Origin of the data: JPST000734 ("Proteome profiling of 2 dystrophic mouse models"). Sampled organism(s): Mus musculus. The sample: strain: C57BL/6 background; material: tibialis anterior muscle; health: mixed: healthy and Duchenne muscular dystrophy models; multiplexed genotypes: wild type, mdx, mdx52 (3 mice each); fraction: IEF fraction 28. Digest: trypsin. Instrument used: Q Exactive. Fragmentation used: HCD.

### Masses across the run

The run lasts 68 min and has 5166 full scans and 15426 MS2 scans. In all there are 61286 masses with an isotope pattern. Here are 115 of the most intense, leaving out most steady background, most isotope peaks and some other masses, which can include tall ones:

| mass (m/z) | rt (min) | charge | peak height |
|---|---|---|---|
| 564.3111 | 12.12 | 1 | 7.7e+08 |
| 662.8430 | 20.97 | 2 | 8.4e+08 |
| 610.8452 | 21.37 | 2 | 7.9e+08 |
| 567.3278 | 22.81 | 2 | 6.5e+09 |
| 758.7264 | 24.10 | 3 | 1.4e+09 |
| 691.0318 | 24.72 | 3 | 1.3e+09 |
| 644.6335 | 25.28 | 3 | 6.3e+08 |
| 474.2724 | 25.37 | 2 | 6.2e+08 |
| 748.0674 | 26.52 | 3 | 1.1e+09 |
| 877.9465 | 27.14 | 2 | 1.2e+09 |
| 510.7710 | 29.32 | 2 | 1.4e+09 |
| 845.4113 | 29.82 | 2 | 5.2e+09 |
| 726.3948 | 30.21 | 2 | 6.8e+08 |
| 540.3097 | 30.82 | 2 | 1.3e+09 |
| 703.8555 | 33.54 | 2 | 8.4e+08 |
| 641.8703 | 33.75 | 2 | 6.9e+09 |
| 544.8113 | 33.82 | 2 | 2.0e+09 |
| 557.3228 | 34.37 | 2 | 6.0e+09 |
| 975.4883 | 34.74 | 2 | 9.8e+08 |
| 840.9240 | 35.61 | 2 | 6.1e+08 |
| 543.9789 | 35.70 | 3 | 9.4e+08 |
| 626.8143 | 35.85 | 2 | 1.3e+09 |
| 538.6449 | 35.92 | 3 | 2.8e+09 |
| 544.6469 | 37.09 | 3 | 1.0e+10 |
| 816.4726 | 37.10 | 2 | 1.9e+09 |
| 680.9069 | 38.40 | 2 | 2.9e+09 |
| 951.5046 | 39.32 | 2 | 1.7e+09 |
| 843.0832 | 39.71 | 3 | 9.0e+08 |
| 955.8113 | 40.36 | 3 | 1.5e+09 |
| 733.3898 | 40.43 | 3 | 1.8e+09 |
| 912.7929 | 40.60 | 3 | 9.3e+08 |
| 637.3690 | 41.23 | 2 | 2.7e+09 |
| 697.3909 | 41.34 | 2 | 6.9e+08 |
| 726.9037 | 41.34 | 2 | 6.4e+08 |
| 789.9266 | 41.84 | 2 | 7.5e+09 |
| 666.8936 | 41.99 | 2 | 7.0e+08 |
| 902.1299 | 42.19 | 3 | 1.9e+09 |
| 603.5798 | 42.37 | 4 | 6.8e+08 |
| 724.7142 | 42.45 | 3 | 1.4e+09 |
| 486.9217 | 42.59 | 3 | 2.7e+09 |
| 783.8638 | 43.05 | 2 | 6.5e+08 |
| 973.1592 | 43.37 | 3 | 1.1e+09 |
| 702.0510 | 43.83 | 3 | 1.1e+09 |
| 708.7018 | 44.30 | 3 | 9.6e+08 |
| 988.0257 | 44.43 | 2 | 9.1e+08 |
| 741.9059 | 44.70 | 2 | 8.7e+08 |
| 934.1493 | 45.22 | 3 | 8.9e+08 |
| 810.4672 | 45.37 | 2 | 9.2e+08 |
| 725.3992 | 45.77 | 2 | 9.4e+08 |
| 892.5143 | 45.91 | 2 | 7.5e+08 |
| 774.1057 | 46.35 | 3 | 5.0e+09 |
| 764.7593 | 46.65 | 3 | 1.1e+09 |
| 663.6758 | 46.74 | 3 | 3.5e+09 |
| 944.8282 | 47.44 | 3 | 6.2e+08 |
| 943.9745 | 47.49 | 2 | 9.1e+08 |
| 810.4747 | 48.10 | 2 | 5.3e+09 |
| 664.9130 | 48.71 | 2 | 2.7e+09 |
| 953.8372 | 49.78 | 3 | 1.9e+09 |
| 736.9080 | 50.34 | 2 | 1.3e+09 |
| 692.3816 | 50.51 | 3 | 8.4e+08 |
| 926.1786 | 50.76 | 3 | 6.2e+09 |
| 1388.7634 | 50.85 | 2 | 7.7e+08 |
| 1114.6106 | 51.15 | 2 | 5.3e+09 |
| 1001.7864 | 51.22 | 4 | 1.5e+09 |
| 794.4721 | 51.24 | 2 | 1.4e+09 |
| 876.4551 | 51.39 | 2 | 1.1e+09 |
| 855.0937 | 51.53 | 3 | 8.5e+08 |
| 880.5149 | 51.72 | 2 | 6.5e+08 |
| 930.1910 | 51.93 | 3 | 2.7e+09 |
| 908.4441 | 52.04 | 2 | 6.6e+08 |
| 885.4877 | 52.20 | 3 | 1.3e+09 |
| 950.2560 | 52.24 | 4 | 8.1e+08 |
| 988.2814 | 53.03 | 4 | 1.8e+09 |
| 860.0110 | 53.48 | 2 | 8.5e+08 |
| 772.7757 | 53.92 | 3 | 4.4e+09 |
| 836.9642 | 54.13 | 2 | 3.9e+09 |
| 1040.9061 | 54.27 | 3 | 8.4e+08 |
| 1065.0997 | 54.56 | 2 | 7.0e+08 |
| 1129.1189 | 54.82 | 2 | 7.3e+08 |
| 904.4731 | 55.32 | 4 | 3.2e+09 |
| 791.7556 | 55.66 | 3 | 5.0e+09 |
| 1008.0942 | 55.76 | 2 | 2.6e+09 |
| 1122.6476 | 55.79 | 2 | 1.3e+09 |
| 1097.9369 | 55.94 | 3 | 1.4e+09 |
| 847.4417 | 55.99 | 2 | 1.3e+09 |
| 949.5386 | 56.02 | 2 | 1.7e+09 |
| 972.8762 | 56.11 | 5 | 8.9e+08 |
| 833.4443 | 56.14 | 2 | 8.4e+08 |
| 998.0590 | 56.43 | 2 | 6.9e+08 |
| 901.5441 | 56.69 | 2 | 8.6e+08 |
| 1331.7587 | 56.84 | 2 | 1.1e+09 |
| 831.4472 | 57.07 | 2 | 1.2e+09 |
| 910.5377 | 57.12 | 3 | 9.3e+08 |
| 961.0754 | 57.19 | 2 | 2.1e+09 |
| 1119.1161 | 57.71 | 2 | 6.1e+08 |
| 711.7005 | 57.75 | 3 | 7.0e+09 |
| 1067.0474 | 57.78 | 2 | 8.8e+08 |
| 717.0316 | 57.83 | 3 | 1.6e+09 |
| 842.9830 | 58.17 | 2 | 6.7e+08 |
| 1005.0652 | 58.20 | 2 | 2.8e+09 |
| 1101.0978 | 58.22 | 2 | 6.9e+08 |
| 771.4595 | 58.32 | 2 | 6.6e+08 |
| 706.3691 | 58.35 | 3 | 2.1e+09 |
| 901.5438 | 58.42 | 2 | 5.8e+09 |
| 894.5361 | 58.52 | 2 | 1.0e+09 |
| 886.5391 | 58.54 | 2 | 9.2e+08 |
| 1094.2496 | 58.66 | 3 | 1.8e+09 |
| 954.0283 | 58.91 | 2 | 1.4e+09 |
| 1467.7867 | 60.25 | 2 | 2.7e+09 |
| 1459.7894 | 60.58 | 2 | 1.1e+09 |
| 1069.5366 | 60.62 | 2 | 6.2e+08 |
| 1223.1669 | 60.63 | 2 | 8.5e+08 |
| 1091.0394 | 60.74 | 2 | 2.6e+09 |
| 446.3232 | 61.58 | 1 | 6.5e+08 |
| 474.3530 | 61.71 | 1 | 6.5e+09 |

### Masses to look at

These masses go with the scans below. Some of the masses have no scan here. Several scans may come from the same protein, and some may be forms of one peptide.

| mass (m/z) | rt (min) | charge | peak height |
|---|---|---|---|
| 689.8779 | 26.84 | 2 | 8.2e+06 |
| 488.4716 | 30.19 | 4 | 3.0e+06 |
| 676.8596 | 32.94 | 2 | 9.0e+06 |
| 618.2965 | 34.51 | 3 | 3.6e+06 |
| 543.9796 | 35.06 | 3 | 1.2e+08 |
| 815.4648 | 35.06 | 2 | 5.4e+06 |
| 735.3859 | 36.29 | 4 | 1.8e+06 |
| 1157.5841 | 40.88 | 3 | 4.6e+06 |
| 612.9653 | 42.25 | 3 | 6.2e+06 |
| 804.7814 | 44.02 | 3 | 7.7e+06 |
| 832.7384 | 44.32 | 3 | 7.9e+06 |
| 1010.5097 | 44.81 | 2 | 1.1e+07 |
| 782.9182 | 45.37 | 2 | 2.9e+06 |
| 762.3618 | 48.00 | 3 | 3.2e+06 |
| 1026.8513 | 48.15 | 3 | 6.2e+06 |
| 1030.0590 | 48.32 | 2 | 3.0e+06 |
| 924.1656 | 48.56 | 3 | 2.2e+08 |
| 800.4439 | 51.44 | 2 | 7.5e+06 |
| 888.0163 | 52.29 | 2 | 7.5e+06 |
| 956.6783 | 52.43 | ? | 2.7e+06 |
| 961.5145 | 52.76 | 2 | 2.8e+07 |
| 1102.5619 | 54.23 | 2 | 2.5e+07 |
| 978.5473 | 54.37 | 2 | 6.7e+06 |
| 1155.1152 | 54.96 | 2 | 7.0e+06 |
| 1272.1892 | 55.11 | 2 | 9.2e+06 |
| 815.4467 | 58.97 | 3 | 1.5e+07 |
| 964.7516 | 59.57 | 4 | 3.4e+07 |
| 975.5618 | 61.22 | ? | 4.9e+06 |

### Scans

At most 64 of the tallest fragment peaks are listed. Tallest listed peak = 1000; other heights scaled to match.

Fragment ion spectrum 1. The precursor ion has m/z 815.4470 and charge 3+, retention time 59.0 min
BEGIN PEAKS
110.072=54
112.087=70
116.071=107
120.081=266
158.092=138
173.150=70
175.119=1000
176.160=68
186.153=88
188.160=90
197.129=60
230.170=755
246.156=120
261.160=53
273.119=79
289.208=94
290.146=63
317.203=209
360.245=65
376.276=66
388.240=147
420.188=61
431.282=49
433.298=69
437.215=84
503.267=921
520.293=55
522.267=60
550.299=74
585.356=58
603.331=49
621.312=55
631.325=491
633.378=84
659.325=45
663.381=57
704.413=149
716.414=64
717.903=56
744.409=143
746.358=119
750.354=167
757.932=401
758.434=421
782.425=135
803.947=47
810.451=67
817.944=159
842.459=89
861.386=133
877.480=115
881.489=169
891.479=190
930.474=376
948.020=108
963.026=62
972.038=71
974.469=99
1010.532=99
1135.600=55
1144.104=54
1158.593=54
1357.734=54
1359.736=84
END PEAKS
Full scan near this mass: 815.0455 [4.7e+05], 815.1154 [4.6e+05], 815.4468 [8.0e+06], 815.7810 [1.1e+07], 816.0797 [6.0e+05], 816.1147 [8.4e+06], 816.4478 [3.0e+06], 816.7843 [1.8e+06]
Fragment matches: 175.119 = y1; 290.146 = y2; 437.215 = y3; 550.299 = y4; 663.381 = y5; 810.451 = y6; 881.489 = y7; 1010.532 = y8; 757.932 = y10++; 317.203 = b1; 388.240 = b2; 503.267 = b3; 631.325 = b4; 744.409 = b5; 930.474 = b7; 717.903 = b9++; 782.425 = b10++; 817.944 = b11++; 891.479 = b12++; 948.020 = b13++; 1135.600 = b16++; 158.092 = y1-NH3; 273.119 = y2-NH3; 420.188 = y3-NH3; 842.459 = y12-NH3++; 963.026 = y14-NH3++; 289.208 = a1; 360.245 = a2; 603.331 = a4; 716.414 = a5; 261.160 = internal-FL; 112.087 = imm R-NH3; 120.081 = imm F; 230.170 = intact tag; 758.434 = y10++ isotope
Interpretation: (tmt)-SADQIADFK(tmt)EAFLLFDR - 99%
From: a variant or close relative of Myosin light chain 1/3, skeletal muscle isoform (Myl1, P05977)

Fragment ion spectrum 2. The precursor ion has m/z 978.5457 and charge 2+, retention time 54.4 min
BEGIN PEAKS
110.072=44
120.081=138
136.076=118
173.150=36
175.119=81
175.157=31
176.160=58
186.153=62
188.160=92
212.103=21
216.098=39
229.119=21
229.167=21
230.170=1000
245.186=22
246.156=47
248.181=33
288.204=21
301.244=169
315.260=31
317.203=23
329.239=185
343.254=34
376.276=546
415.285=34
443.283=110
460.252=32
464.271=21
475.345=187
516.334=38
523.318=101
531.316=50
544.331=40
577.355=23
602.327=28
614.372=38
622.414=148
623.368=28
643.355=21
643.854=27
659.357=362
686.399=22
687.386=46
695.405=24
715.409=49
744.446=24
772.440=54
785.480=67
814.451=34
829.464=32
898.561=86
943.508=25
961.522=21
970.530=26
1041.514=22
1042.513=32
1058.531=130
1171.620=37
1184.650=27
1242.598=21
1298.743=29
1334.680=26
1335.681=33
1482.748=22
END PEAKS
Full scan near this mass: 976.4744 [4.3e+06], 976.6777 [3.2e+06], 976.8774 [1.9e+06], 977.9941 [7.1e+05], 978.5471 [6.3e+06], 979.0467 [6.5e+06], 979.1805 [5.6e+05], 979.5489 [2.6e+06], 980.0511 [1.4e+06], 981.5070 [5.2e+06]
Fragment matches: 376.276 = y1; 475.345 = y2; 622.414 = y3; 785.480 = y4; 898.561 = y5; 1184.650 = y8; 329.239 = b1; 443.283 = b2; 544.331 = b3; 659.357 = b4; 772.440 = b5; 829.464 = b6; 943.508 = b7; 1058.531 = b8; 1171.620 = b9; 1334.680 = b10; 1041.514 = b8-NH3; 301.244 = a1; 415.285 = a2; 516.334 = a3; 744.446 = a5; 216.098 = internal-NT; 229.119 = internal-DL; 120.081 = imm F; 136.076 = imm Y; 230.170 = intact tag; 1335.681 = b10 isotope
Interpretation: (tmt)-VNTDLGNDLYFVK(tmt) - 99%
From: RNA polymerase-associated protein LEO1 (Leo1, Q5XJE5)

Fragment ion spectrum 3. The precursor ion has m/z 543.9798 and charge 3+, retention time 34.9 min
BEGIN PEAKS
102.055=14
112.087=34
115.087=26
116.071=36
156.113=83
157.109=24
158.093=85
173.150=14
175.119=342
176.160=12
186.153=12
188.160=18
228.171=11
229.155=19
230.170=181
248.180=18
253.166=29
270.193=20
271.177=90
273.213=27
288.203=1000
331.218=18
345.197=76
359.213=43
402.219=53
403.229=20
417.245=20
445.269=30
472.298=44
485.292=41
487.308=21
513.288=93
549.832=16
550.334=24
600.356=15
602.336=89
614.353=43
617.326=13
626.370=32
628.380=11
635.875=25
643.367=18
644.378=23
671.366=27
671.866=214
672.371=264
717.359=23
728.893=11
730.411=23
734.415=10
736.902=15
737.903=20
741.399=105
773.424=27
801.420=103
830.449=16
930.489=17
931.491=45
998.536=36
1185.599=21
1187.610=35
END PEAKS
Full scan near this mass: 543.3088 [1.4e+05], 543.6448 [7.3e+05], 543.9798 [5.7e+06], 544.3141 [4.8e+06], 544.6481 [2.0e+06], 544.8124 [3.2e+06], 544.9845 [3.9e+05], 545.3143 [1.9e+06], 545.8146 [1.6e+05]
Fragment matches: 175.119 = y1; 288.203 = y2; 403.229 = y3; 550.334 = y10++; 614.353 = y11++; 671.866 = y12++; 402.219 = b2; 643.367 = b4; 157.109 = y1-H2O; 158.093 = y1-NH3; 270.193 = y2-H2O; 271.177 = y2-NH3; 112.087 = imm R-NH3; 230.170 = intact tag; 672.371 = y12++ isotope
Interpretation: (tmt)-GDQILSVNGIDLR isolated at M+1 - 99%
From: Disks large homolog 2 (Dlg2, Q91XM9)

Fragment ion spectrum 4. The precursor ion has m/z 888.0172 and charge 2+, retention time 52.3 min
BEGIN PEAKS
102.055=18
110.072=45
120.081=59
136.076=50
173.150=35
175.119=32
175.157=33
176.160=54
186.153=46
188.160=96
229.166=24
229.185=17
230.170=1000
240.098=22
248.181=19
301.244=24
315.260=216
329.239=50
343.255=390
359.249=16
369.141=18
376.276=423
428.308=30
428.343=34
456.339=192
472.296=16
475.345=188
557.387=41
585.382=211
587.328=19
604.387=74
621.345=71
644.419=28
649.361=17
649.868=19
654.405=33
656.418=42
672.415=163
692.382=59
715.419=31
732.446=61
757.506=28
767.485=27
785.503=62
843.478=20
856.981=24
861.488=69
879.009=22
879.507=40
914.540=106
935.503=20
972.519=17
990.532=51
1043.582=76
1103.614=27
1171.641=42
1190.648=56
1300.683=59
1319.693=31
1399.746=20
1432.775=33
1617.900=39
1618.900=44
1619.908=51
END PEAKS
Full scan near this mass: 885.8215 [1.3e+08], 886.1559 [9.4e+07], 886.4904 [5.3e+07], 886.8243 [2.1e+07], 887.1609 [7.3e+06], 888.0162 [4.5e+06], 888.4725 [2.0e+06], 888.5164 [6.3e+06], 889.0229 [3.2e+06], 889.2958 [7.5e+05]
Fragment matches: 376.276 = y1; 475.345 = y2; 604.387 = y3; 732.446 = y4; 861.488 = y5; 990.532 = y6; 1103.614 = y7; 1190.648 = y8; 1319.693 = y9; 1432.775 = y10; 343.255 = b1; 456.339 = b2; 585.382 = b3; 672.415 = b4; 785.503 = b5; 914.540 = b6; 1043.582 = b7; 1171.641 = b8; 1300.683 = b9; 1399.746 = b10; 359.249 = y1-NH3; 715.419 = y4-NH3; 843.478 = y5-H2O; 972.519 = y6-H2O; 654.405 = b4-H2O; 767.485 = b5-H2O; 315.260 = a1; 428.343 = a2; 557.387 = a3; 644.419 = a4; 757.506 = a5; 879.009 = precursor-H2O++; 879.507 = precursor-NH3++; 102.055 = imm E; 230.170 = intact tag
Interpretation: (tmt)-LLESLEEQEVK(tmt) - 99%
From: Ankyrin repeat domain-containing protein 46 (Ankrd46, Q8BTZ5)

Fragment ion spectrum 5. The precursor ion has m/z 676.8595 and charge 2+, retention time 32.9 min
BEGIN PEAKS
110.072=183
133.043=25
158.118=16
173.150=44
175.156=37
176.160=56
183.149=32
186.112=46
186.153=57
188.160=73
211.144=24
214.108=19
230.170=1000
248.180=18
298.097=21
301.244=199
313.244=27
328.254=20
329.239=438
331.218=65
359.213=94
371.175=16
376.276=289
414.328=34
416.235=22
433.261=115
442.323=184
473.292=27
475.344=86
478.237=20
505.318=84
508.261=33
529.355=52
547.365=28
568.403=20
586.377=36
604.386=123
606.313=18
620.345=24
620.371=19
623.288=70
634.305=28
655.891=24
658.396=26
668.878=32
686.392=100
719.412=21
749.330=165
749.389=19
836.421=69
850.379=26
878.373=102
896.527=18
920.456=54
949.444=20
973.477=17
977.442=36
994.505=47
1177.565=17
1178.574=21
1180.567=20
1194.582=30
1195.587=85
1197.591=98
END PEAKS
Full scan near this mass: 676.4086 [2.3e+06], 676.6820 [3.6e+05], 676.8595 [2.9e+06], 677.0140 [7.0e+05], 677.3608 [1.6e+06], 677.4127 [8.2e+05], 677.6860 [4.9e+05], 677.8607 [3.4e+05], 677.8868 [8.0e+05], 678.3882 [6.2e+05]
Fragment matches: 376.276 = y1; 475.344 = y2; 604.386 = y3; 994.505 = y6; 359.213 = b1; 749.330 = b4; 878.373 = b5; 977.442 = b6; 586.377 = y3-H2O; 331.218 = a1; 850.379 = a5; 949.444 = a6; 230.170 = intact tag
Interpretation: (tmt)-EEM(ox)NEVK(tmt) - 40%; alternatively other - 60%
From: Chondroitin sulfate N-acetylgalactosaminyltransferase 1 (Csgalnact1, Q8BJQ9), if the peptide is right

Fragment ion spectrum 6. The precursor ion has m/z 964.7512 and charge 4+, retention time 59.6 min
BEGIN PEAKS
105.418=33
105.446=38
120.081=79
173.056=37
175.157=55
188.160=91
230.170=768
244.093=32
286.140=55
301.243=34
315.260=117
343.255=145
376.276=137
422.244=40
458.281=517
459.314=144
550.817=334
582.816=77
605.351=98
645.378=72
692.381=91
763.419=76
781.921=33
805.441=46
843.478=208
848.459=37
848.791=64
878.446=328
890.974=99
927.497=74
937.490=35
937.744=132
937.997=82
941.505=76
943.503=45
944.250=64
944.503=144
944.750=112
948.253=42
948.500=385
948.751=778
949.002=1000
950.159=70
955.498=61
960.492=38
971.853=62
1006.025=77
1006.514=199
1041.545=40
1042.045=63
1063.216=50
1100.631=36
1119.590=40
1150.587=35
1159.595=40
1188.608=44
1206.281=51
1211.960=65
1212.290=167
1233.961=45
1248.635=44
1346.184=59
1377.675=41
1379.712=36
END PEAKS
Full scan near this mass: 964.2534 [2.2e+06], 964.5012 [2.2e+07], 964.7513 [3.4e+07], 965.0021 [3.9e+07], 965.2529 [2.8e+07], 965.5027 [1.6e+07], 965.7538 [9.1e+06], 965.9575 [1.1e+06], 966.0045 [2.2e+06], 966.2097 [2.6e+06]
Fragment matches: 376.276 = y1; 582.816 = y8++; 343.255 = b1; 458.281 = b2; 605.351 = b3; 692.381 = b4; 763.419 = b5; 878.446 = b6; 1006.514 = b7; 1119.590 = b8; 1248.635 = b9; 1377.675 = b10; 941.505 = b12++; 1006.025 = b13++; 1041.545 = b14++; 1346.184 = b19++; 459.314 = y2-CH4SO; 645.378 = y4-CH4SO; 843.478 = y6-CH4SO; 1100.631 = y8-CH4SO; 550.817 = y8-CH4SO++; 315.260 = a1; 948.500 = precursor-CH4SO++++; 120.081 = imm F; 230.170 = intact tag; 948.751 = precursor-CH4SO++++ isotope; 949.002 = precursor-CH4SO++++ 2nd isotope; 1042.045 = b14++ isotope
Interpretation: (tmt)-IDFSADQIEEFK(tmt)EAFSLFDRTPTGEM(ox)K(tmt) isolated at M+1 - 90%; alternatively (tmt)-IDFSADQIEEFK(tmt)EAFSLFDRTP(ox)TGEMK(tmt) isolated at M+1 - 5%
Same sequence; the site is what is uncertain.
From: Myosin light chain 4 (Myl4, P09541)

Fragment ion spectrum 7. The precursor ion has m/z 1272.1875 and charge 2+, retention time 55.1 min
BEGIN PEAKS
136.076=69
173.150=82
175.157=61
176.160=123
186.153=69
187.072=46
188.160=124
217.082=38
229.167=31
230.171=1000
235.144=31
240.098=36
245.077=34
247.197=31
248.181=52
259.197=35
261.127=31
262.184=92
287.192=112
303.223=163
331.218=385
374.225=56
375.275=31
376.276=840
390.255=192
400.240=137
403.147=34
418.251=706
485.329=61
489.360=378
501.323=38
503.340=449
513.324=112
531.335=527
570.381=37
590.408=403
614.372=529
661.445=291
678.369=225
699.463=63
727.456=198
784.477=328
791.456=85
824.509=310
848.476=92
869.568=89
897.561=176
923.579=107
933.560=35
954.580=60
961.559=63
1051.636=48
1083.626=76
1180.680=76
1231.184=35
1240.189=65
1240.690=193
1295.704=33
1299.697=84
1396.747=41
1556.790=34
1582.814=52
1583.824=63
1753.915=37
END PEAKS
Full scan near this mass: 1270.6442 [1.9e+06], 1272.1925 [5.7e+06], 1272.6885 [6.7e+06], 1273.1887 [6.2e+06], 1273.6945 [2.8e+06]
Fragment matches: 376.276 = y1; 489.360 = y2; 590.408 = y3; 661.445 = y4; 824.509 = y5; 923.579 = y6; 1051.636 = y7; 1180.680 = y8; 1295.704 = y9; 1396.747 = y10; 1582.814 = y12; 331.218 = b1; 418.251 = b2; 531.335 = b3; 678.369 = b4; 791.456 = b5; 848.476 = b6; 961.559 = b7; 400.240 = b2-H2O; 513.324 = b3-H2O; 614.372 = b4-CH4SO; 727.456 = b5-CH4SO; 784.477 = b6-CH4SO; 897.561 = b7-CH4SO; 954.580 = b8-CH4SO; 1083.626 = b9-CH4SO; 1299.697 = b11-CH4SO; 303.223 = a1; 390.255 = a2; 503.340 = a3; 933.560 = a7; 1240.189 = precursor-CH4SO++; 187.072 = internal-GE; 217.082 = internal-TD; 245.077 = internal-DE; 261.127 = internal-IM(ox); 403.147 = internal-GETD; 136.076 = imm Y; 230.171 = intact tag; 1583.824 = y12 isotope
Interpretation: (tmt)-TSIM(ox)LGLGETDEQVYATLK(tmt) - 99%
From: Lipoyl synthase, mitochondrial (Lias, Q99M04)

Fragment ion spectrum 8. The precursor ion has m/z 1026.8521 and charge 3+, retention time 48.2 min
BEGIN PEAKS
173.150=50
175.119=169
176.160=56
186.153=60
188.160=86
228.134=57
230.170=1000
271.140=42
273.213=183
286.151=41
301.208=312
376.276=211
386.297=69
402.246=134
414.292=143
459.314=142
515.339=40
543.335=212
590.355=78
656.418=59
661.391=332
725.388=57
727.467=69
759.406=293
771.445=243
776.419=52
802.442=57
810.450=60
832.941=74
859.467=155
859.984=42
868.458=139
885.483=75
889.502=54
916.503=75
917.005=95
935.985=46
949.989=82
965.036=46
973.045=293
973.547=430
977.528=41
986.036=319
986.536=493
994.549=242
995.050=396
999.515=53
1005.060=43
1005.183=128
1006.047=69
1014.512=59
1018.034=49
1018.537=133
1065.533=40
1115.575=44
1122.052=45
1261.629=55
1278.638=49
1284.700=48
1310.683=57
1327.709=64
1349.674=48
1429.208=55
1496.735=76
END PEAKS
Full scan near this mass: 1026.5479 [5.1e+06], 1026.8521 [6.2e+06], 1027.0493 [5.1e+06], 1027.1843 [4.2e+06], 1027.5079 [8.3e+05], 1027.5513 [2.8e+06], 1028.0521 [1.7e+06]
Fragment matches: 175.119 = y1; 402.246 = y3; 802.442 = y7; 301.208 = b1; 414.292 = b2; 543.335 = b3; 656.418 = b4; 771.445 = b5; 885.483 = b6; 759.406 = b9++; 832.941 = b10++; 868.458 = b11++; 949.989 = b12++; 1014.512 = b13++; 286.151 = y2-NH3; 1115.575 = y10-CH4SO; 1278.638 = y11-CH4SO; 1349.674 = y12-CH4SO; 1496.735 = y13-CH4SO; 273.213 = a1; 386.297 = a2; 515.339 = a3; 1005.183 = precursor-CH4SO+++; 230.170 = intact tag
Interpretation: (tmt)-AIEIDNK(tmt)C(cam)DFAYETM(ox)GTIEVQR isolated at M+1 - 99%
From: Mitochondrial import receptor subunit TOM70 (Tomm70, Q9CZW5)

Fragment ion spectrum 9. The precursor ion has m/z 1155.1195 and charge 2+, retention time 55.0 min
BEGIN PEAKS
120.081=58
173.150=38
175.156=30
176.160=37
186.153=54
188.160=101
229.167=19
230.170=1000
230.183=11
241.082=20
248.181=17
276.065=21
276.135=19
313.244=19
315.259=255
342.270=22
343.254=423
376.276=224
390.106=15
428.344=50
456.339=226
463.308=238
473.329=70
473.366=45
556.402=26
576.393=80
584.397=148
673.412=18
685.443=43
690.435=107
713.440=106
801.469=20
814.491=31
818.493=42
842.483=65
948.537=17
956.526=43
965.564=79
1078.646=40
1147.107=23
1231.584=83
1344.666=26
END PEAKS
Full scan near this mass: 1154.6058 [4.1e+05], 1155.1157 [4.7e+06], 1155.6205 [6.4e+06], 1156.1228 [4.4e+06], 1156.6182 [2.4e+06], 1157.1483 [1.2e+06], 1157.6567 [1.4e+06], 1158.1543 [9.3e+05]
Fragment matches: 376.276 = y1; 463.308 = y2; 576.393 = y3; 690.435 = y4; 818.493 = y5; 965.564 = y6; 1078.646 = y7; 343.254 = b1; 456.339 = b2; 584.397 = b3; 713.440 = b4; 842.483 = b5; 956.526 = b6; 1231.584 = b8; 1344.666 = b9; 673.412 = y4-NH3; 801.469 = y5-NH3; 948.537 = y6-NH3; 315.259 = a1; 428.344 = a2; 556.402 = a3; 685.443 = a4; 814.491 = a5; 276.065 = internal-C(cam)D; 276.135 = internal-FQ; 390.106 = internal-NC(cam)D; 120.081 = imm F; 230.170 = intact tag
Interpretation: (tmt)-LLQEENC(cam)DIFQNLSK(tmt) - 99%
From: 3',5'-cyclic-AMP phosphodiesterase 4A (Pde4a, O89084)

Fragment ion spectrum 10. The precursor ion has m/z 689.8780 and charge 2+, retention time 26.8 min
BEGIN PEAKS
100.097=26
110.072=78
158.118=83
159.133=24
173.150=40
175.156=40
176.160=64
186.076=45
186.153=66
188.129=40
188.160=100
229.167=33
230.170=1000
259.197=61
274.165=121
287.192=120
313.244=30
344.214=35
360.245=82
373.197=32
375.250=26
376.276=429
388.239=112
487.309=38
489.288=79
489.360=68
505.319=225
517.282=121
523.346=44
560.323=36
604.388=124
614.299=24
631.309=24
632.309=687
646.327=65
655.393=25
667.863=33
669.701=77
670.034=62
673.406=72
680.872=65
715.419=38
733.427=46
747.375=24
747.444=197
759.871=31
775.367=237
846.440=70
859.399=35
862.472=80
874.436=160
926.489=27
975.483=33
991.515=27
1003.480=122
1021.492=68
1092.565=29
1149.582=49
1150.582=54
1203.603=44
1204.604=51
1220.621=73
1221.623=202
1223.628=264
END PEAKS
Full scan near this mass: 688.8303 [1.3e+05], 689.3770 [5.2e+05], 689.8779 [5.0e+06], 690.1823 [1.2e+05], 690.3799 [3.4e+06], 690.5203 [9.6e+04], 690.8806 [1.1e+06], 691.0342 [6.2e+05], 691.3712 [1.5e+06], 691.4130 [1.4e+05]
Fragment matches: 376.276 = y1; 505.319 = y2; 604.388 = y3; 747.444 = y4; 862.472 = y5; 991.515 = y6; 1092.565 = y7; 287.192 = b1; 388.239 = b2; 517.282 = b3; 632.309 = b4; 775.367 = b5; 874.436 = b6; 1003.480 = b7; 487.309 = y2-H2O; 614.299 = b4-H2O; 259.197 = a1; 360.245 = a2; 489.288 = a3; 747.375 = a5; 846.440 = a6; 975.483 = a7; 680.872 = precursor-H2O++; 230.170 = intact tag
Interpretation: (tmt)-GTEDE(me)VEK(tmt) - 80%; alternatively (tmt)-GTED(me)EVEK(tmt) - 10%
Same sequence; the site is what is uncertain.
From: Tropomyosin beta chain (Tpm2, P58774)

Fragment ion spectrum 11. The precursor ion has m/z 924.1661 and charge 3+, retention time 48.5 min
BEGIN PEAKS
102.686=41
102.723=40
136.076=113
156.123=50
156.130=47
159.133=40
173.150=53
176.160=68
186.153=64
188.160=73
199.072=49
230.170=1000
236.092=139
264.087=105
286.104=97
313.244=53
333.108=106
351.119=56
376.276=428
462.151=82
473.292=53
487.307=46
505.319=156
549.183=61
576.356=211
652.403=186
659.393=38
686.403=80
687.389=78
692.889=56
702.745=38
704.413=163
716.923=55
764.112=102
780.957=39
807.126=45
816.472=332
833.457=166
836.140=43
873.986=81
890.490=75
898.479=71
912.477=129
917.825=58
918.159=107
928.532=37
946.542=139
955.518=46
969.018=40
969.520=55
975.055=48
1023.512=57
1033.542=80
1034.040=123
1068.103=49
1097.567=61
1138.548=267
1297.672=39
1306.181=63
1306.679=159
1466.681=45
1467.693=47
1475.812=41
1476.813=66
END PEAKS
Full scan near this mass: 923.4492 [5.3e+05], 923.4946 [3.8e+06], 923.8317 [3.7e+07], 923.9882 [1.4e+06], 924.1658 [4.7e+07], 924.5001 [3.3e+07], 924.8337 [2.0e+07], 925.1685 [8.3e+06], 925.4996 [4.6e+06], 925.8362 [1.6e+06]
Fragment matches: 376.276 = y1; 505.319 = y2; 576.356 = y3; 704.413 = y4; 833.457 = y5; 946.542 = y6; 652.403 = y7++; 716.923 = y8++; 780.957 = y9++; 816.472 = y10++; 873.986 = y11++; 1023.512 = b6; 1138.548 = b7; 1466.681 = b10; 912.477 = b11++; 969.018 = b12++; 1033.542 = b13++; 1097.567 = b14++; 487.307 = y2-H2O; 686.403 = y4-H2O; 687.389 = y4-NH3; 928.532 = y6-H2O; 917.825 = precursor-H2O+++; 918.159 = precursor-NH3+++; 136.076 = imm Y; 230.170 = intact tag; 969.520 = b12++ isotope; 1034.040 = b13++ isotope; 1467.693 = b10 isotope
Interpretation: (tmt)-YSESVK(succ)DAQEK(tmt)LEQAEK(tmt) isolated at M+1 - 90%
From: Tropomyosin beta chain (Tpm2, P58774)

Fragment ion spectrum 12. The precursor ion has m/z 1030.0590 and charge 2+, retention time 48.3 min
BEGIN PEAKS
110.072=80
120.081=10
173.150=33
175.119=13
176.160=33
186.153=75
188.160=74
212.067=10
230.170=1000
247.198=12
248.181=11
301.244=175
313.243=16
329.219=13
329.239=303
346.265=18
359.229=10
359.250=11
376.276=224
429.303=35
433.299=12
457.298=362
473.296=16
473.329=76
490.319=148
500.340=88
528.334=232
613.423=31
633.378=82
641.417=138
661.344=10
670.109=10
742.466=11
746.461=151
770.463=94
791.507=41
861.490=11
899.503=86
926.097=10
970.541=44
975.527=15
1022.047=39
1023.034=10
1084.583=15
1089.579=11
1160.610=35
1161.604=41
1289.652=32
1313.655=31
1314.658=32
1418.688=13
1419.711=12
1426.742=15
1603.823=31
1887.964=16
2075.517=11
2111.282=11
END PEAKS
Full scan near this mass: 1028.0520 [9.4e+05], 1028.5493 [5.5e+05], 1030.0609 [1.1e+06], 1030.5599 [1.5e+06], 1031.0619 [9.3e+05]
Fragment matches: 376.276 = y1; 490.319 = y2; 633.378 = y3; 746.461 = y4; 861.490 = y5; 975.527 = y6; 1089.579 = y7; 1160.610 = y8; 1289.652 = y9; 1418.688 = y10; 329.239 = b1; 457.298 = b2; 528.334 = b3; 641.417 = b4; 770.463 = b5; 899.503 = b6; 970.541 = b7; 1084.583 = b8; 1313.655 = b10; 1426.742 = b11; 359.250 = y1-NH3; 473.296 = y2-NH3; 301.244 = a1; 429.303 = a2; 500.340 = a3; 613.423 = a4; 742.466 = a5; 230.170 = intact tag; 1161.604 = y8 isotope; 1314.658 = b10 isotope
Interpretation: (tmt)-VQALEEANNDLE(me)NK(tmt) - 90%
From: Keratin, type I cytoskeletal 9 (KRT9, P35527, Homo sapiens) (or a close relative), a common contaminant

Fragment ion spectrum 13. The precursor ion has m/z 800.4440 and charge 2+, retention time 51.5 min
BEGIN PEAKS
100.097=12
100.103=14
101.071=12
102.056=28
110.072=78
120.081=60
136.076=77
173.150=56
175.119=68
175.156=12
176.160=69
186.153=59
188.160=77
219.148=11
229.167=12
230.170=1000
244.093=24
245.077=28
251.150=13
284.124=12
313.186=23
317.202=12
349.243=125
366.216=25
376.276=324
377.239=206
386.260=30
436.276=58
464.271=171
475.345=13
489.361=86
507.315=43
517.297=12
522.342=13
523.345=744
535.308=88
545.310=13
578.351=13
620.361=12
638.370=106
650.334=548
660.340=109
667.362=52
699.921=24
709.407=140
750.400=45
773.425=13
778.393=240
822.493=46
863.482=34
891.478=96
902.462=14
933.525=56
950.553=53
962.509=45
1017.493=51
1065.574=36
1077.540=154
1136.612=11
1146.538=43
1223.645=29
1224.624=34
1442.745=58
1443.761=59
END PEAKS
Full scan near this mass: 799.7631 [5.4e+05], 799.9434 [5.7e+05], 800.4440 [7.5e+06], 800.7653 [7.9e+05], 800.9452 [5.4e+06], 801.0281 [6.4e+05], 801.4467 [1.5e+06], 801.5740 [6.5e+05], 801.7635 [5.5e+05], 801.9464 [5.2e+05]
Fragment matches: 376.276 = y1; 523.345 = y2; 638.370 = y3; 709.407 = y4; 822.493 = y5; 950.553 = y6; 1065.574 = y7; 1136.612 = y8; 1223.645 = y9; 377.239 = b1; 464.271 = b2; 535.308 = b3; 650.334 = b4; 778.393 = b5; 891.478 = b6; 962.509 = b7; 1077.540 = b8; 620.361 = y3-H2O; 933.525 = y6-NH3; 517.297 = b3-H2O; 349.243 = a1; 436.276 = a2; 507.315 = a3; 750.400 = a5; 863.482 = a6; 244.093 = internal-DQ; 313.186 = internal-QIA; 101.071 = imm Q; 120.081 = imm F; 230.170 = intact tag
Interpretation: (tmt)-FSADQIADFK(tmt) - 99%
From: a variant or close relative of Myosin light chain 1/3, skeletal muscle isoform (Myl1, P05977)

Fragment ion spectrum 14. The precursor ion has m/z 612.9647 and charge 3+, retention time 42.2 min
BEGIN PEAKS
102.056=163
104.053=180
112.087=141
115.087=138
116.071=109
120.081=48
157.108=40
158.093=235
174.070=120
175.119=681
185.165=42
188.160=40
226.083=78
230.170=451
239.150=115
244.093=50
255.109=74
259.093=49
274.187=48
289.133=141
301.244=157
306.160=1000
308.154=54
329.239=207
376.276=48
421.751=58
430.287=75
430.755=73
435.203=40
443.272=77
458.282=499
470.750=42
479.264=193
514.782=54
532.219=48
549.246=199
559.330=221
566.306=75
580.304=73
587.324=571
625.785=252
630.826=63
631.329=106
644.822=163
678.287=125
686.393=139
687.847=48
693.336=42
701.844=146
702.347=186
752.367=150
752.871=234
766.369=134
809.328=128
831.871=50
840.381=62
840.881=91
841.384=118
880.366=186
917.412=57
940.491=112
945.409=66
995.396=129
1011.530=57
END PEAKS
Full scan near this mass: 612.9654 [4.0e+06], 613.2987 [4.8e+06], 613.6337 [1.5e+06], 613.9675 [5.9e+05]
Fragment matches: 175.119 = y1; 306.160 = y2; 435.203 = y3; 549.246 = y4; 678.287 = y5; 809.328 = y6; 880.366 = y7; 995.396 = y8; 625.785 = y10++; 329.239 = b1; 458.282 = b2; 587.324 = b3; 686.393 = b4; 421.751 = b5++; 479.264 = b6++; 514.782 = b7++; 580.304 = b8++; 644.822 = b9++; 701.844 = b10++; 766.369 = b11++; 157.108 = y1-H2O; 158.093 = y1-NH3; 289.133 = y2-NH3; 532.219 = y4-NH3; 940.491 = b6-NH3; 470.750 = b6-NH3++; 1011.530 = b7-NH3; 693.336 = b10-NH3++; 301.244 = a1; 430.287 = a2; 559.330 = a3; 226.083 = internal-EN-H2O; 244.093 = internal-EN; 259.093 = internal-EE; 102.056 = imm E; 104.053 = imm M; 112.087 = imm R-NH3; 230.170 = intact tag; 702.347 = b10++ isotope
Interpretation: (tmt)-VEEVRDAMENEMR - 99%
From: MICOS complex subunit Mic60 (Immt, Q8CAQ8)

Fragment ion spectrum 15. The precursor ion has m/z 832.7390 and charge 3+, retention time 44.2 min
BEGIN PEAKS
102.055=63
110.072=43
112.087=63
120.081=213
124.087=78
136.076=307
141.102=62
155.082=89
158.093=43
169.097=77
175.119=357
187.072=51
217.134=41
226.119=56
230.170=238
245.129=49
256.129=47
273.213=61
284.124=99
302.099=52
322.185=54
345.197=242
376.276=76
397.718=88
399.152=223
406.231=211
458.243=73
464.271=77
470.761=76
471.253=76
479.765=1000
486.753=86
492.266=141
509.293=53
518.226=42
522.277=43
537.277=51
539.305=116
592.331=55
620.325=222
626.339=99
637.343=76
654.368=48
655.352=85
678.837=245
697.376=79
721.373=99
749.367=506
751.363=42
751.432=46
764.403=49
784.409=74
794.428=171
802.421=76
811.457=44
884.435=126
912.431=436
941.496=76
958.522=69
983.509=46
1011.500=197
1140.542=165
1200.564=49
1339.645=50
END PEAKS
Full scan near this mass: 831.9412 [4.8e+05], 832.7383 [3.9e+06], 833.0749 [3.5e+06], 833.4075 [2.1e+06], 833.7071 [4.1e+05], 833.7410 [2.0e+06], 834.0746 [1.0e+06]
Fragment matches: 175.119 = y1; 322.185 = y5++; 811.457 = y7; 406.231 = y7++; 958.522 = y8; 479.765 = y8++; 537.277 = y9++; 678.837 = y12++; 345.197 = b1; 492.266 = b2; 620.325 = b3; 749.367 = b4; 912.431 = b5; 1011.500 = b6; 1140.542 = b7; 158.093 = y1-NH3; 539.305 = y4-NH3; 626.339 = y5-NH3; 697.376 = y6-NH3; 794.428 = y7-NH3; 397.718 = y7-NH3++; 941.496 = y8-NH3; 470.761 = y8-H2O++; 471.253 = y8-NH3++; 1339.645 = y12-NH3; 464.271 = a2; 592.331 = a3; 721.373 = a4; 884.435 = a5; 983.509 = a6; 141.102 = internal-PA-CO; 155.082 = internal-PG; 169.097 = internal-PA; 187.072 = internal-GE; 217.134 = internal-FP-CO; 226.119 = internal-PQ; 245.129 = internal-FP; 256.129 = internal-PAS; 284.124 = internal-EPG; 302.099 = internal-GED; 399.152 = internal-PGED; 637.343 = internal-PASPQR; 102.055 = imm E; 112.087 = imm R-NH3; 120.081 = imm F; 136.076 = imm Y; 230.170 = intact tag
Interpretation: (tmt)-DFQEYVEPGEDFPASPQRR - 99%
From: Cytoplasmic dynein 1 light intermediate chain 1 (Dync1li1, Q8R1Q8)

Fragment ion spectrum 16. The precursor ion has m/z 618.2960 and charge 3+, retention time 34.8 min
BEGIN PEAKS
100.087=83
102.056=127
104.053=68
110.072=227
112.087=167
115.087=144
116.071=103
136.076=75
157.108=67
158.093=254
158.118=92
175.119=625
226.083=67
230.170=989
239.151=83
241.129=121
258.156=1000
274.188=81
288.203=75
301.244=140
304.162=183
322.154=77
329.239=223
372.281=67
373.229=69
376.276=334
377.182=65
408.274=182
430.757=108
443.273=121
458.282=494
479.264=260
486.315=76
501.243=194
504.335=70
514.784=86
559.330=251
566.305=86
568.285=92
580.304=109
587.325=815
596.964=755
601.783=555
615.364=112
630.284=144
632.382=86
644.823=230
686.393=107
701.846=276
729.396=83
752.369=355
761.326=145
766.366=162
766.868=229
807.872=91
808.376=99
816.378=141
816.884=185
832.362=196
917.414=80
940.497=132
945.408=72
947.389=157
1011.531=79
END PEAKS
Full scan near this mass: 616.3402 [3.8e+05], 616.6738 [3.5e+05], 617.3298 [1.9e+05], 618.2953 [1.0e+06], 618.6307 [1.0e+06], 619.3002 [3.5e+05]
Against scan 14, the neutral mass is about 15.99 Da heavier. Recurring here: scan 14's b4, b6++, b7++, b8++, b9++, b10++, b11++ and y1. Moved by the same mass: that scan's y2 to 322.154.
Fragment matches: 175.119 = y1; 322.154 = y2; 329.239 = b1; 458.282 = b2; 587.325 = b3; 686.393 = b4; 479.264 = b6++; 514.784 = b7++; 580.304 = b8++; 644.823 = b9++; 701.846 = b10++; 766.366 = b11++; 157.108 = y1-H2O; 158.093 = y1-NH3; 258.156 = y2-CH4SO; 501.243 = y4-CH4SO; 630.284 = y5-CH4SO; 761.326 = y6-CH4SO; 832.362 = y7-CH4SO; 947.389 = y8-CH4SO; 940.497 = b6-NH3; 1011.531 = b7-NH3; 301.244 = a1; 559.330 = a3; 596.964 = precursor-CH4SO+++; 102.056 = imm E; 104.053 = imm M; 112.087 = imm R-NH3; 230.170 = intact tag; 766.868 = b11++ isotope
Interpretation: (tmt)-VEEVRDAMENEM(ox)R - 99%
From: MICOS complex subunit Mic60 (Immt, Q8CAQ8)

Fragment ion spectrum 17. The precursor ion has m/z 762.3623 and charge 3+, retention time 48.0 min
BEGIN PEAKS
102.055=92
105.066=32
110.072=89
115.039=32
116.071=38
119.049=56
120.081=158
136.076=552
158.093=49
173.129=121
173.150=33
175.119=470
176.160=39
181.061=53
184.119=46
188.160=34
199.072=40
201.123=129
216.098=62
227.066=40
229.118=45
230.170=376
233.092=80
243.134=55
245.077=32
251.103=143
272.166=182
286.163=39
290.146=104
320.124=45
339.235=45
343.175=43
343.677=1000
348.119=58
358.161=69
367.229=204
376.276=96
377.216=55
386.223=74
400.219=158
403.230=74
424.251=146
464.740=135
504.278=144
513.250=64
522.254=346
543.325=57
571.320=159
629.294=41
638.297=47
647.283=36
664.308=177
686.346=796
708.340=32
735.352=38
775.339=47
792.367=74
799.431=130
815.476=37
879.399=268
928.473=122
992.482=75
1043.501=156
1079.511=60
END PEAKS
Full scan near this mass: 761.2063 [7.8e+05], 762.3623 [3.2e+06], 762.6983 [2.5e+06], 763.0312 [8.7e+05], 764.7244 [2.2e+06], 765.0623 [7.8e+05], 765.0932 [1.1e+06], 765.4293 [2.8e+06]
Fragment matches: 175.119 = y1; 290.146 = y2; 403.230 = y3; 504.278 = y4; 664.308 = y5; 792.367 = y6; 879.399 = y7; 992.482 = y8; 1079.511 = y9; 367.229 = b1; 184.119 = b1++; 424.251 = b2; 571.320 = b3; 286.163 = b3++; 686.346 = b4; 343.677 = b4++; 799.431 = b5; 400.219 = b5++; 928.473 = b6; 464.740 = b6++; 1043.501 = b7; 522.254 = b7++; 158.093 = y1-NH3; 647.283 = y5-NH3; 775.339 = y6-NH3; 513.250 = b7-H2O++; 638.297 = b9-H2O++; 339.235 = a1; 543.325 = a3; 173.129 = internal-SL-CO; 201.123 = internal-SL; 216.098 = internal-SQ; 227.066 = internal-ED-H2O; 229.118 = internal-DL; 233.092 = internal-YS-H2O; 243.134 = internal-LE; 245.077 = internal-ED; 251.103 = internal-YS; 320.124 = internal-GFD; 358.161 = internal-DLE; 102.055 = imm E; 110.072 = imm H; 120.081 = imm F; 136.076 = imm Y; 230.170 = intact tag
Interpretation: (tmt)-HGFDLEDYSLSQC(cam)TLDR - 99%
From: ATP-binding cassette sub-family A member 6 (Abca6, Q8K441)

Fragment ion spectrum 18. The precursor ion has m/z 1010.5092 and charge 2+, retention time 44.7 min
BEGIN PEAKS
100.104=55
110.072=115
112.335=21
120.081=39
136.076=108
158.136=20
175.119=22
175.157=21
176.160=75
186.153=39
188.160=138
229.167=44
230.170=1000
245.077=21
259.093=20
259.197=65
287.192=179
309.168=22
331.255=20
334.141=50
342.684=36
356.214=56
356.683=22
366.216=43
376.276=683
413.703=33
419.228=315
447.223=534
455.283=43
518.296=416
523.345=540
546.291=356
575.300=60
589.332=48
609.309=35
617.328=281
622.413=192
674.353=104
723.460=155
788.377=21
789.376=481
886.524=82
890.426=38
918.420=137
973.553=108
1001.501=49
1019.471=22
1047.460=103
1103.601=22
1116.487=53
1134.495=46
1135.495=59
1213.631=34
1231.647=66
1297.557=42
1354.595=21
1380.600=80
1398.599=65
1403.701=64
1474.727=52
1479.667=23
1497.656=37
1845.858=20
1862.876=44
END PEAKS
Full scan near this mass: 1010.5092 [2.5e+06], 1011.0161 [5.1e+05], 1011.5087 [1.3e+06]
Fragment matches: 376.276 = y1; 523.345 = y2; 622.413 = y3; 723.460 = y4; 886.524 = y5; 973.553 = y6; 1231.647 = y8; 1403.701 = y10; 1474.727 = y11; 287.192 = b1; 447.223 = b2; 546.291 = b3; 617.328 = b4; 674.353 = b5; 789.376 = b6; 918.420 = b7; 1047.460 = b8; 1134.495 = b9; 1297.557 = b10; 1398.599 = b11; 1213.631 = y8-H2O; 1116.487 = b9-H2O; 1380.600 = b11-H2O; 1479.667 = b12-H2O; 259.197 = a1; 419.228 = a2; 518.296 = a3; 589.332 = a4; 890.426 = a7; 1019.471 = a8; 1001.501 = precursor-H2O++; 245.077 = internal-DE; 259.093 = internal-EE; 120.081 = imm F; 136.076 = imm Y; 230.170 = intact tag; 1135.495 = b9 isotope
Interpretation: (tmt)-GC(cam)VAGDEESYTVFK(tmt) - 99%
From: Creatine kinase M-type (Ckm, P07310)

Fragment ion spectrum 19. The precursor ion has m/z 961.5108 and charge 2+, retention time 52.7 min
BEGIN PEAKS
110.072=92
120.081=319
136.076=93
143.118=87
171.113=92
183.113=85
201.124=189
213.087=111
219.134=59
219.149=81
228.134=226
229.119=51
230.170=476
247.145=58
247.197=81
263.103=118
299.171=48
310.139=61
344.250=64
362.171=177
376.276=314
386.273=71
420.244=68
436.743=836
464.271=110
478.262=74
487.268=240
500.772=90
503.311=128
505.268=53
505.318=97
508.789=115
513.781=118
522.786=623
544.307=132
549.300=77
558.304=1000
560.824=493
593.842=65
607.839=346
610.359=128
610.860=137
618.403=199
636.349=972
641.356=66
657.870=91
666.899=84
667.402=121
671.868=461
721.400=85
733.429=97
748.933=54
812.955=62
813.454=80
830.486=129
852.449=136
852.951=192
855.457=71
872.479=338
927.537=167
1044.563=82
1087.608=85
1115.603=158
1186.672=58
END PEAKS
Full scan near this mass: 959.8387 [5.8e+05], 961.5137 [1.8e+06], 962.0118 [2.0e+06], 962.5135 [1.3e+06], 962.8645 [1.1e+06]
Fragment matches: 219.134 = y2; 386.273 = b1; 872.479 = b7; 1044.563 = b9; 522.786 = b9++; 1115.603 = b10; 558.304 = b10++; 607.839 = b11++; 636.349 = b12++; 671.868 = b13++; 721.400 = b14++; 852.449 = b16++; 201.124 = y2-H2O; 641.356 = b5-NH3; 855.457 = b7-NH3; 513.781 = b9-H2O++; 549.300 = b10-H2O++; 1087.608 = a10; 143.118 = internal-AV-CO; 171.113 = internal-AV; 219.149 = internal-VF-CO; 228.134 = internal-AVG; 229.119 = internal-DI; 247.145 = internal-VF; 263.103 = internal-FD; 299.171 = internal-AAVG; 362.171 = internal-VFD; 120.081 = imm F; 230.170 = intact tag; 852.951 = b16++ isotope
Interpretation: (tmt)-RGTGGVDTAAVGAVFDIS - 99%
From: Creatine kinase M-type (Ckm, P07310)

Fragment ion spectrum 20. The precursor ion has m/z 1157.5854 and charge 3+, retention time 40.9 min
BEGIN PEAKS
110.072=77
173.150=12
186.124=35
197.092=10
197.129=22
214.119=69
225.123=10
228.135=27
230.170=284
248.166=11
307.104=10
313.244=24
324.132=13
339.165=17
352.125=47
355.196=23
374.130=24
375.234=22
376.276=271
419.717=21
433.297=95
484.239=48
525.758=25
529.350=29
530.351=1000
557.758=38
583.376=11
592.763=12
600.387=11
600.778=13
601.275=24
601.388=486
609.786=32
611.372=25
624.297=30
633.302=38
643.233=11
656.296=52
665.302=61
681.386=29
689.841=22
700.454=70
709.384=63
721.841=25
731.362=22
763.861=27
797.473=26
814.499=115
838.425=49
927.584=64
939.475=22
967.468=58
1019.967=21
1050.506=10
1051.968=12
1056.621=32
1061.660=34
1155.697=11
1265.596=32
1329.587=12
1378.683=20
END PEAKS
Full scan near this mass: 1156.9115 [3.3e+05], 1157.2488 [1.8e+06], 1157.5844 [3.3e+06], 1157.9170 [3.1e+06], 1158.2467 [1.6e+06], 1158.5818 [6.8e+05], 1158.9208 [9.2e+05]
Fragment matches: 376.276 = y1; 433.297 = y2; 530.351 = y3; 601.388 = y4; 700.454 = y5; 814.499 = y6; 927.584 = y7; 1056.621 = y8; 1155.697 = y9; 709.384 = b3; 355.196 = b3++; 838.425 = b4; 419.717 = b4++; 967.468 = b5; 484.239 = b5++; 557.758 = b6++; 601.275 = b7++; 1329.587 = b8; 665.302 = b8++; 721.841 = b9++; 583.376 = y4-H2O; 797.473 = y6-NH3; 1050.506 = b6-CH4SO; 592.763 = b7-NH3++; 1265.596 = b8-CH4SO; 656.296 = b8-H2O++; 1378.683 = b9-CH4SO; 763.861 = b10-NH3++; 681.386 = a3; 939.475 = a5; 186.124 = internal-VN-CO; 214.119 = internal-VN; 228.135 = internal-IN; 374.130 = internal-NSGD; 110.072 = imm H; 230.170 = intact tag
Interpretation: (tmt)-NHK(succ)EEM(ox)SQLTGQNSGDVNVEINVAPGK(tmt) isolated at M+1 - 85%; alternatively other - 15%
From: Keratin, type I cytoskeletal 9 (KRT9, P35527, Homo sapiens) (or a close relative), a common contaminant

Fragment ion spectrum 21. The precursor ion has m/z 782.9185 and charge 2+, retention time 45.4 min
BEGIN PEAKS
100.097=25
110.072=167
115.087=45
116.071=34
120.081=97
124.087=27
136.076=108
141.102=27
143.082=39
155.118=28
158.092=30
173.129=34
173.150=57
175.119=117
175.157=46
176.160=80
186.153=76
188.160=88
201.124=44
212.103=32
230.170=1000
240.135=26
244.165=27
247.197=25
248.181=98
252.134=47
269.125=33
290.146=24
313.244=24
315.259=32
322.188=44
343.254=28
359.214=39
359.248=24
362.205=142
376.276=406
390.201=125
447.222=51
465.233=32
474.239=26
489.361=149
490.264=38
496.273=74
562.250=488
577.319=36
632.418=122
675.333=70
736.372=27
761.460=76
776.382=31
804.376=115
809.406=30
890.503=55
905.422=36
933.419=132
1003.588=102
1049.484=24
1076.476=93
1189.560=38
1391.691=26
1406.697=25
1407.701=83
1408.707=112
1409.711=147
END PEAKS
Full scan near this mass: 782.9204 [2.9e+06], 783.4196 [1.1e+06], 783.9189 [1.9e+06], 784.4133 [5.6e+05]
Fragment matches: 376.276 = y1; 489.361 = y2; 632.418 = y3; 761.460 = y4; 890.503 = y5; 1003.588 = y6; 390.201 = b1; 447.222 = b2; 562.250 = b3; 675.333 = b4; 804.376 = b5; 933.419 = b6; 1076.476 = b7; 1189.560 = b8; 359.248 = y1-NH3; 362.205 = a1; 776.382 = a5; 905.422 = a6; 230.170 = intact tag
Interpretation: (tmt)-C(cam)GDLEEE(me)LK(tmt) - 90%
From: Tropomyosin beta chain (Tpm2, P58774) (or a close relative)

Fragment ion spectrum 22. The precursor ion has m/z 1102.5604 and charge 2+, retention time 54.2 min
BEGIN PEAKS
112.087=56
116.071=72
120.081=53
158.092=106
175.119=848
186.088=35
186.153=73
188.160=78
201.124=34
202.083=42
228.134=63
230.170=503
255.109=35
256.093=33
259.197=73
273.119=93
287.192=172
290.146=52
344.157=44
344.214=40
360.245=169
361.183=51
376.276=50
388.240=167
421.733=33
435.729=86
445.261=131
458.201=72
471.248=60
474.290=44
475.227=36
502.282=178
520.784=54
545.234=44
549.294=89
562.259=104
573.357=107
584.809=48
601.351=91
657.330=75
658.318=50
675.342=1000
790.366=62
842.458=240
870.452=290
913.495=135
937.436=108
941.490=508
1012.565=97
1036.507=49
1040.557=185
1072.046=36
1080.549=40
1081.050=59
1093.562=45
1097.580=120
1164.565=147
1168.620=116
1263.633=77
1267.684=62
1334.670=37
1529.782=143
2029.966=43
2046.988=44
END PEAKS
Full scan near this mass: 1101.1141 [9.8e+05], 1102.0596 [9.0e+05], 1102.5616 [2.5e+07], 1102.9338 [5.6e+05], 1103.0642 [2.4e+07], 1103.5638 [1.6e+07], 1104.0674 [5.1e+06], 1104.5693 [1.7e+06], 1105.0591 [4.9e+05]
Fragment matches: 175.119 = y1; 290.146 = y2; 361.183 = y3; 475.227 = y4; 562.259 = y5; 675.342 = y6; 790.366 = y7; 937.436 = y8; 1036.507 = y9; 1164.565 = y11; 1263.633 = y12; 1334.670 = y13; 287.192 = b1; 388.240 = b2; 445.261 = b3; 502.282 = b4; 601.351 = b5; 870.452 = b8; 941.490 = b9; 1040.557 = b10; 1097.580 = b11; 1168.620 = b12; 1267.684 = b13; 1529.782 = b15; 158.092 = y1-NH3; 273.119 = y2-NH3; 344.157 = y3-NH3; 458.201 = y4-NH3; 545.234 = y5-NH3; 657.330 = y6-H2O; 658.318 = y6-NH3; 259.197 = a1; 360.245 = a2; 474.290 = a4; 573.357 = a5; 842.458 = a8; 913.495 = a9; 1012.565 = a10; 1093.562 = precursor-H2O++; 186.088 = internal-NA; 201.124 = internal-IS; 202.083 = internal-SN; 228.134 = internal-AVG; 112.087 = imm R-NH3; 120.081 = imm F; 230.170 = intact tag
Interpretation: (tmt)-GTGGVD(-h2o)TAAVGAVFDISNADR - 80%; alternatively (tmt)-GTGGVDT(-h2o)AAVGAVFDISNADR - 10%
Same sequence; the site is what is uncertain.
From: Creatine kinase M-type (Ckm, P07310)

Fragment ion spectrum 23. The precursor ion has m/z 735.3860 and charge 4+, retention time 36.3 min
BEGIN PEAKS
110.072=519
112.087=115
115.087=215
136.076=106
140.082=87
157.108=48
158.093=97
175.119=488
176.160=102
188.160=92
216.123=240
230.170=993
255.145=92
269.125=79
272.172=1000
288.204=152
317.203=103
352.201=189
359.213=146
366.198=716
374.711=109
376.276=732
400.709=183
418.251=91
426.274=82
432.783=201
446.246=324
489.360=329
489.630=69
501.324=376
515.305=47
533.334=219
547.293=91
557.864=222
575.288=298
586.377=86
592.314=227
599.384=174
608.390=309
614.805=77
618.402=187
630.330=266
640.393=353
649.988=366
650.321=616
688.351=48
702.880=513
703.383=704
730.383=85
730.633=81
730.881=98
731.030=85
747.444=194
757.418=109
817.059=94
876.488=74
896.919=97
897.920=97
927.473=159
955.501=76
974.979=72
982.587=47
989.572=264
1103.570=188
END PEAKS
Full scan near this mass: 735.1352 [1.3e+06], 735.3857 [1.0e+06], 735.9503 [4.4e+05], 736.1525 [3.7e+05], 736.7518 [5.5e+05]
Fragment matches: 376.276 = y1; 489.360 = y2; 618.402 = y3; 747.444 = y4; 876.488 = y5; 989.572 = y6; 317.203 = b1; 446.246 = b2; 575.288 = b3; 366.198 = b4++; 688.351 = b15+++; 650.321 = b10-H2O++; 418.251 = a2; 547.293 = a3; 730.881 = precursor-H2O++++; 112.087 = imm R-NH3; 230.170 = intact tag
Interpretation: (tmt)-SEERAEVAESK(tmt)CGDLEEELK(tmt) - 99%
From: Tropomyosin beta chain (Tpm2, P58774)

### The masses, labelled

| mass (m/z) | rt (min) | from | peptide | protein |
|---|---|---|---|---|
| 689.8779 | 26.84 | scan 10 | (tmt)-GTEDE(me)VEK(tmt) (site uncertain) | Tpm2 |
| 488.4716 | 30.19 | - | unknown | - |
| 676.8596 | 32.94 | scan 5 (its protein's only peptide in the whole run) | (tmt)-EEM(ox)NEVK(tmt) (only a guess) | Csgalnact1, if the peptide is right (rests on one peptide) |
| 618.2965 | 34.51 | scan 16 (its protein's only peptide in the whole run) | (tmt)-VEEVRDAMENEM(ox)R | Immt (rests on one peptide) |
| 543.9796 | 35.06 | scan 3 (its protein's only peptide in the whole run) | (tmt)-GDQILSVNGIDLR isolated at M+1 | Dlg2 (rests on one peptide) |
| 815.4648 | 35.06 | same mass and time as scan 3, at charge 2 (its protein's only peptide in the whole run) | (tmt)-GDQILSVNGIDLR isolated at M+1 | Dlg2 (rests on one peptide) |
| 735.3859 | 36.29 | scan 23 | (tmt)-SEERAEVAESK(tmt)CGDLEEELK(tmt) | Tpm2 |
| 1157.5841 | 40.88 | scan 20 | (tmt)-NHK(succ)EEM(ox)SQLTGQNSGDVNVEINVAPGK(tmt) isolated at M+1 | KRT9 of Homo sapiens (or a close relative), a contaminant |
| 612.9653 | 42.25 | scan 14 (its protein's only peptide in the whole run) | (tmt)-VEEVRDAMENEMR | Immt (rests on one peptide) |
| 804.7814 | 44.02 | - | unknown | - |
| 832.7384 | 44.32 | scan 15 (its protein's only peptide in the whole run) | (tmt)-DFQEYVEPGEDFPASPQRR | Dync1li1 (rests on one peptide) |
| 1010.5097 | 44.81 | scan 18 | (tmt)-GC(cam)VAGDEESYTVFK(tmt) | Ckm |
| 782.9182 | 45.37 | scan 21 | (tmt)-C(cam)GDLEEE(me)LK(tmt) | Tpm2 (or a close relative) |
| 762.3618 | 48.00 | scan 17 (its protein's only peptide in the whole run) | (tmt)-HGFDLEDYSLSQC(cam)TLDR | Abca6 (rests on one peptide) |
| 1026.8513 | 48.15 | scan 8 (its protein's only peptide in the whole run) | (tmt)-AIEIDNK(tmt)C(cam)DFAYETM(ox)GTIEVQR isolated at M+1 | Tomm70 (rests on one peptide) |
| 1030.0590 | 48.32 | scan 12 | (tmt)-VQALEEANNDLE(me)NK(tmt) | KRT9 of Homo sapiens (or a close relative), a contaminant |
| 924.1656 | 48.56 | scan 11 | (tmt)-YSESVK(succ)DAQEK(tmt)LEQAEK(tmt) isolated at M+1 | Tpm2 |
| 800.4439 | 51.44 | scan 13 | (tmt)-FSADQIADFK(tmt) | a variant or close relative of Myl1 |
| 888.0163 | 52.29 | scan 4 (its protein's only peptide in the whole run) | (tmt)-LLESLEEQEVK(tmt) | Ankrd46 (rests on one peptide) |
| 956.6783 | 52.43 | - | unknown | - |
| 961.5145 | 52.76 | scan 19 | (tmt)-RGTGGVDTAAVGAVFDIS | Ckm |
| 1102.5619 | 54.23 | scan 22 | (tmt)-GTGGVD(-h2o)TAAVGAVFDISNADR (site uncertain) | Ckm |
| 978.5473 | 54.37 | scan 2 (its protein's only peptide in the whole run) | (tmt)-VNTDLGNDLYFVK(tmt) | Leo1 (rests on one peptide) |
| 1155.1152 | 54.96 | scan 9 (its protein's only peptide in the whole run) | (tmt)-LLQEENC(cam)DIFQNLSK(tmt) | Pde4a (rests on one peptide) |
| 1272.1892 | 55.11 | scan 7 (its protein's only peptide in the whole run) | (tmt)-TSIM(ox)LGLGETDEQVYATLK(tmt) | Lias (rests on one peptide) |
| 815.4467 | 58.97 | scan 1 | (tmt)-SADQIADFK(tmt)EAFLLFDR | a variant or close relative of Myl1 |
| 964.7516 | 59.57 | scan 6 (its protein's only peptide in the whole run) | (tmt)-IDFSADQIEEFK(tmt)EAFSLFDRTPTGEM(ox)K(tmt) isolated at M+1 (site uncertain) | Myl4 (rests on one peptide) |
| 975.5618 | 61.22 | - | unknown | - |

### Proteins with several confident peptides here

- Scans 1 and 13: 2 peptides of Myosin light chain 1/3, skeletal muscle isoform (Myl1, P05977) or of its close relatives.
- Scans 10, 11, 21 and 23: 4 peptides of Tropomyosin beta chain (Tpm2, P58774). These scans cover residues 52-76 and 179-198 of its 284 residues. 1 of the peptides could also come from a close relative.
- Scans 12 and 20: 2 peptides of Keratin, type I cytoskeletal 9 (KRT9, P35527, Homo sapiens), a common contaminant. These scans cover residues 171-184 and 291-317 of its 623 residues.
- Scans 18, 19 and 22: 3 peptides of Creatine kinase M-type (Ckm, P07310). These scans cover residues 73-86 and 320-341 of its 381 residues.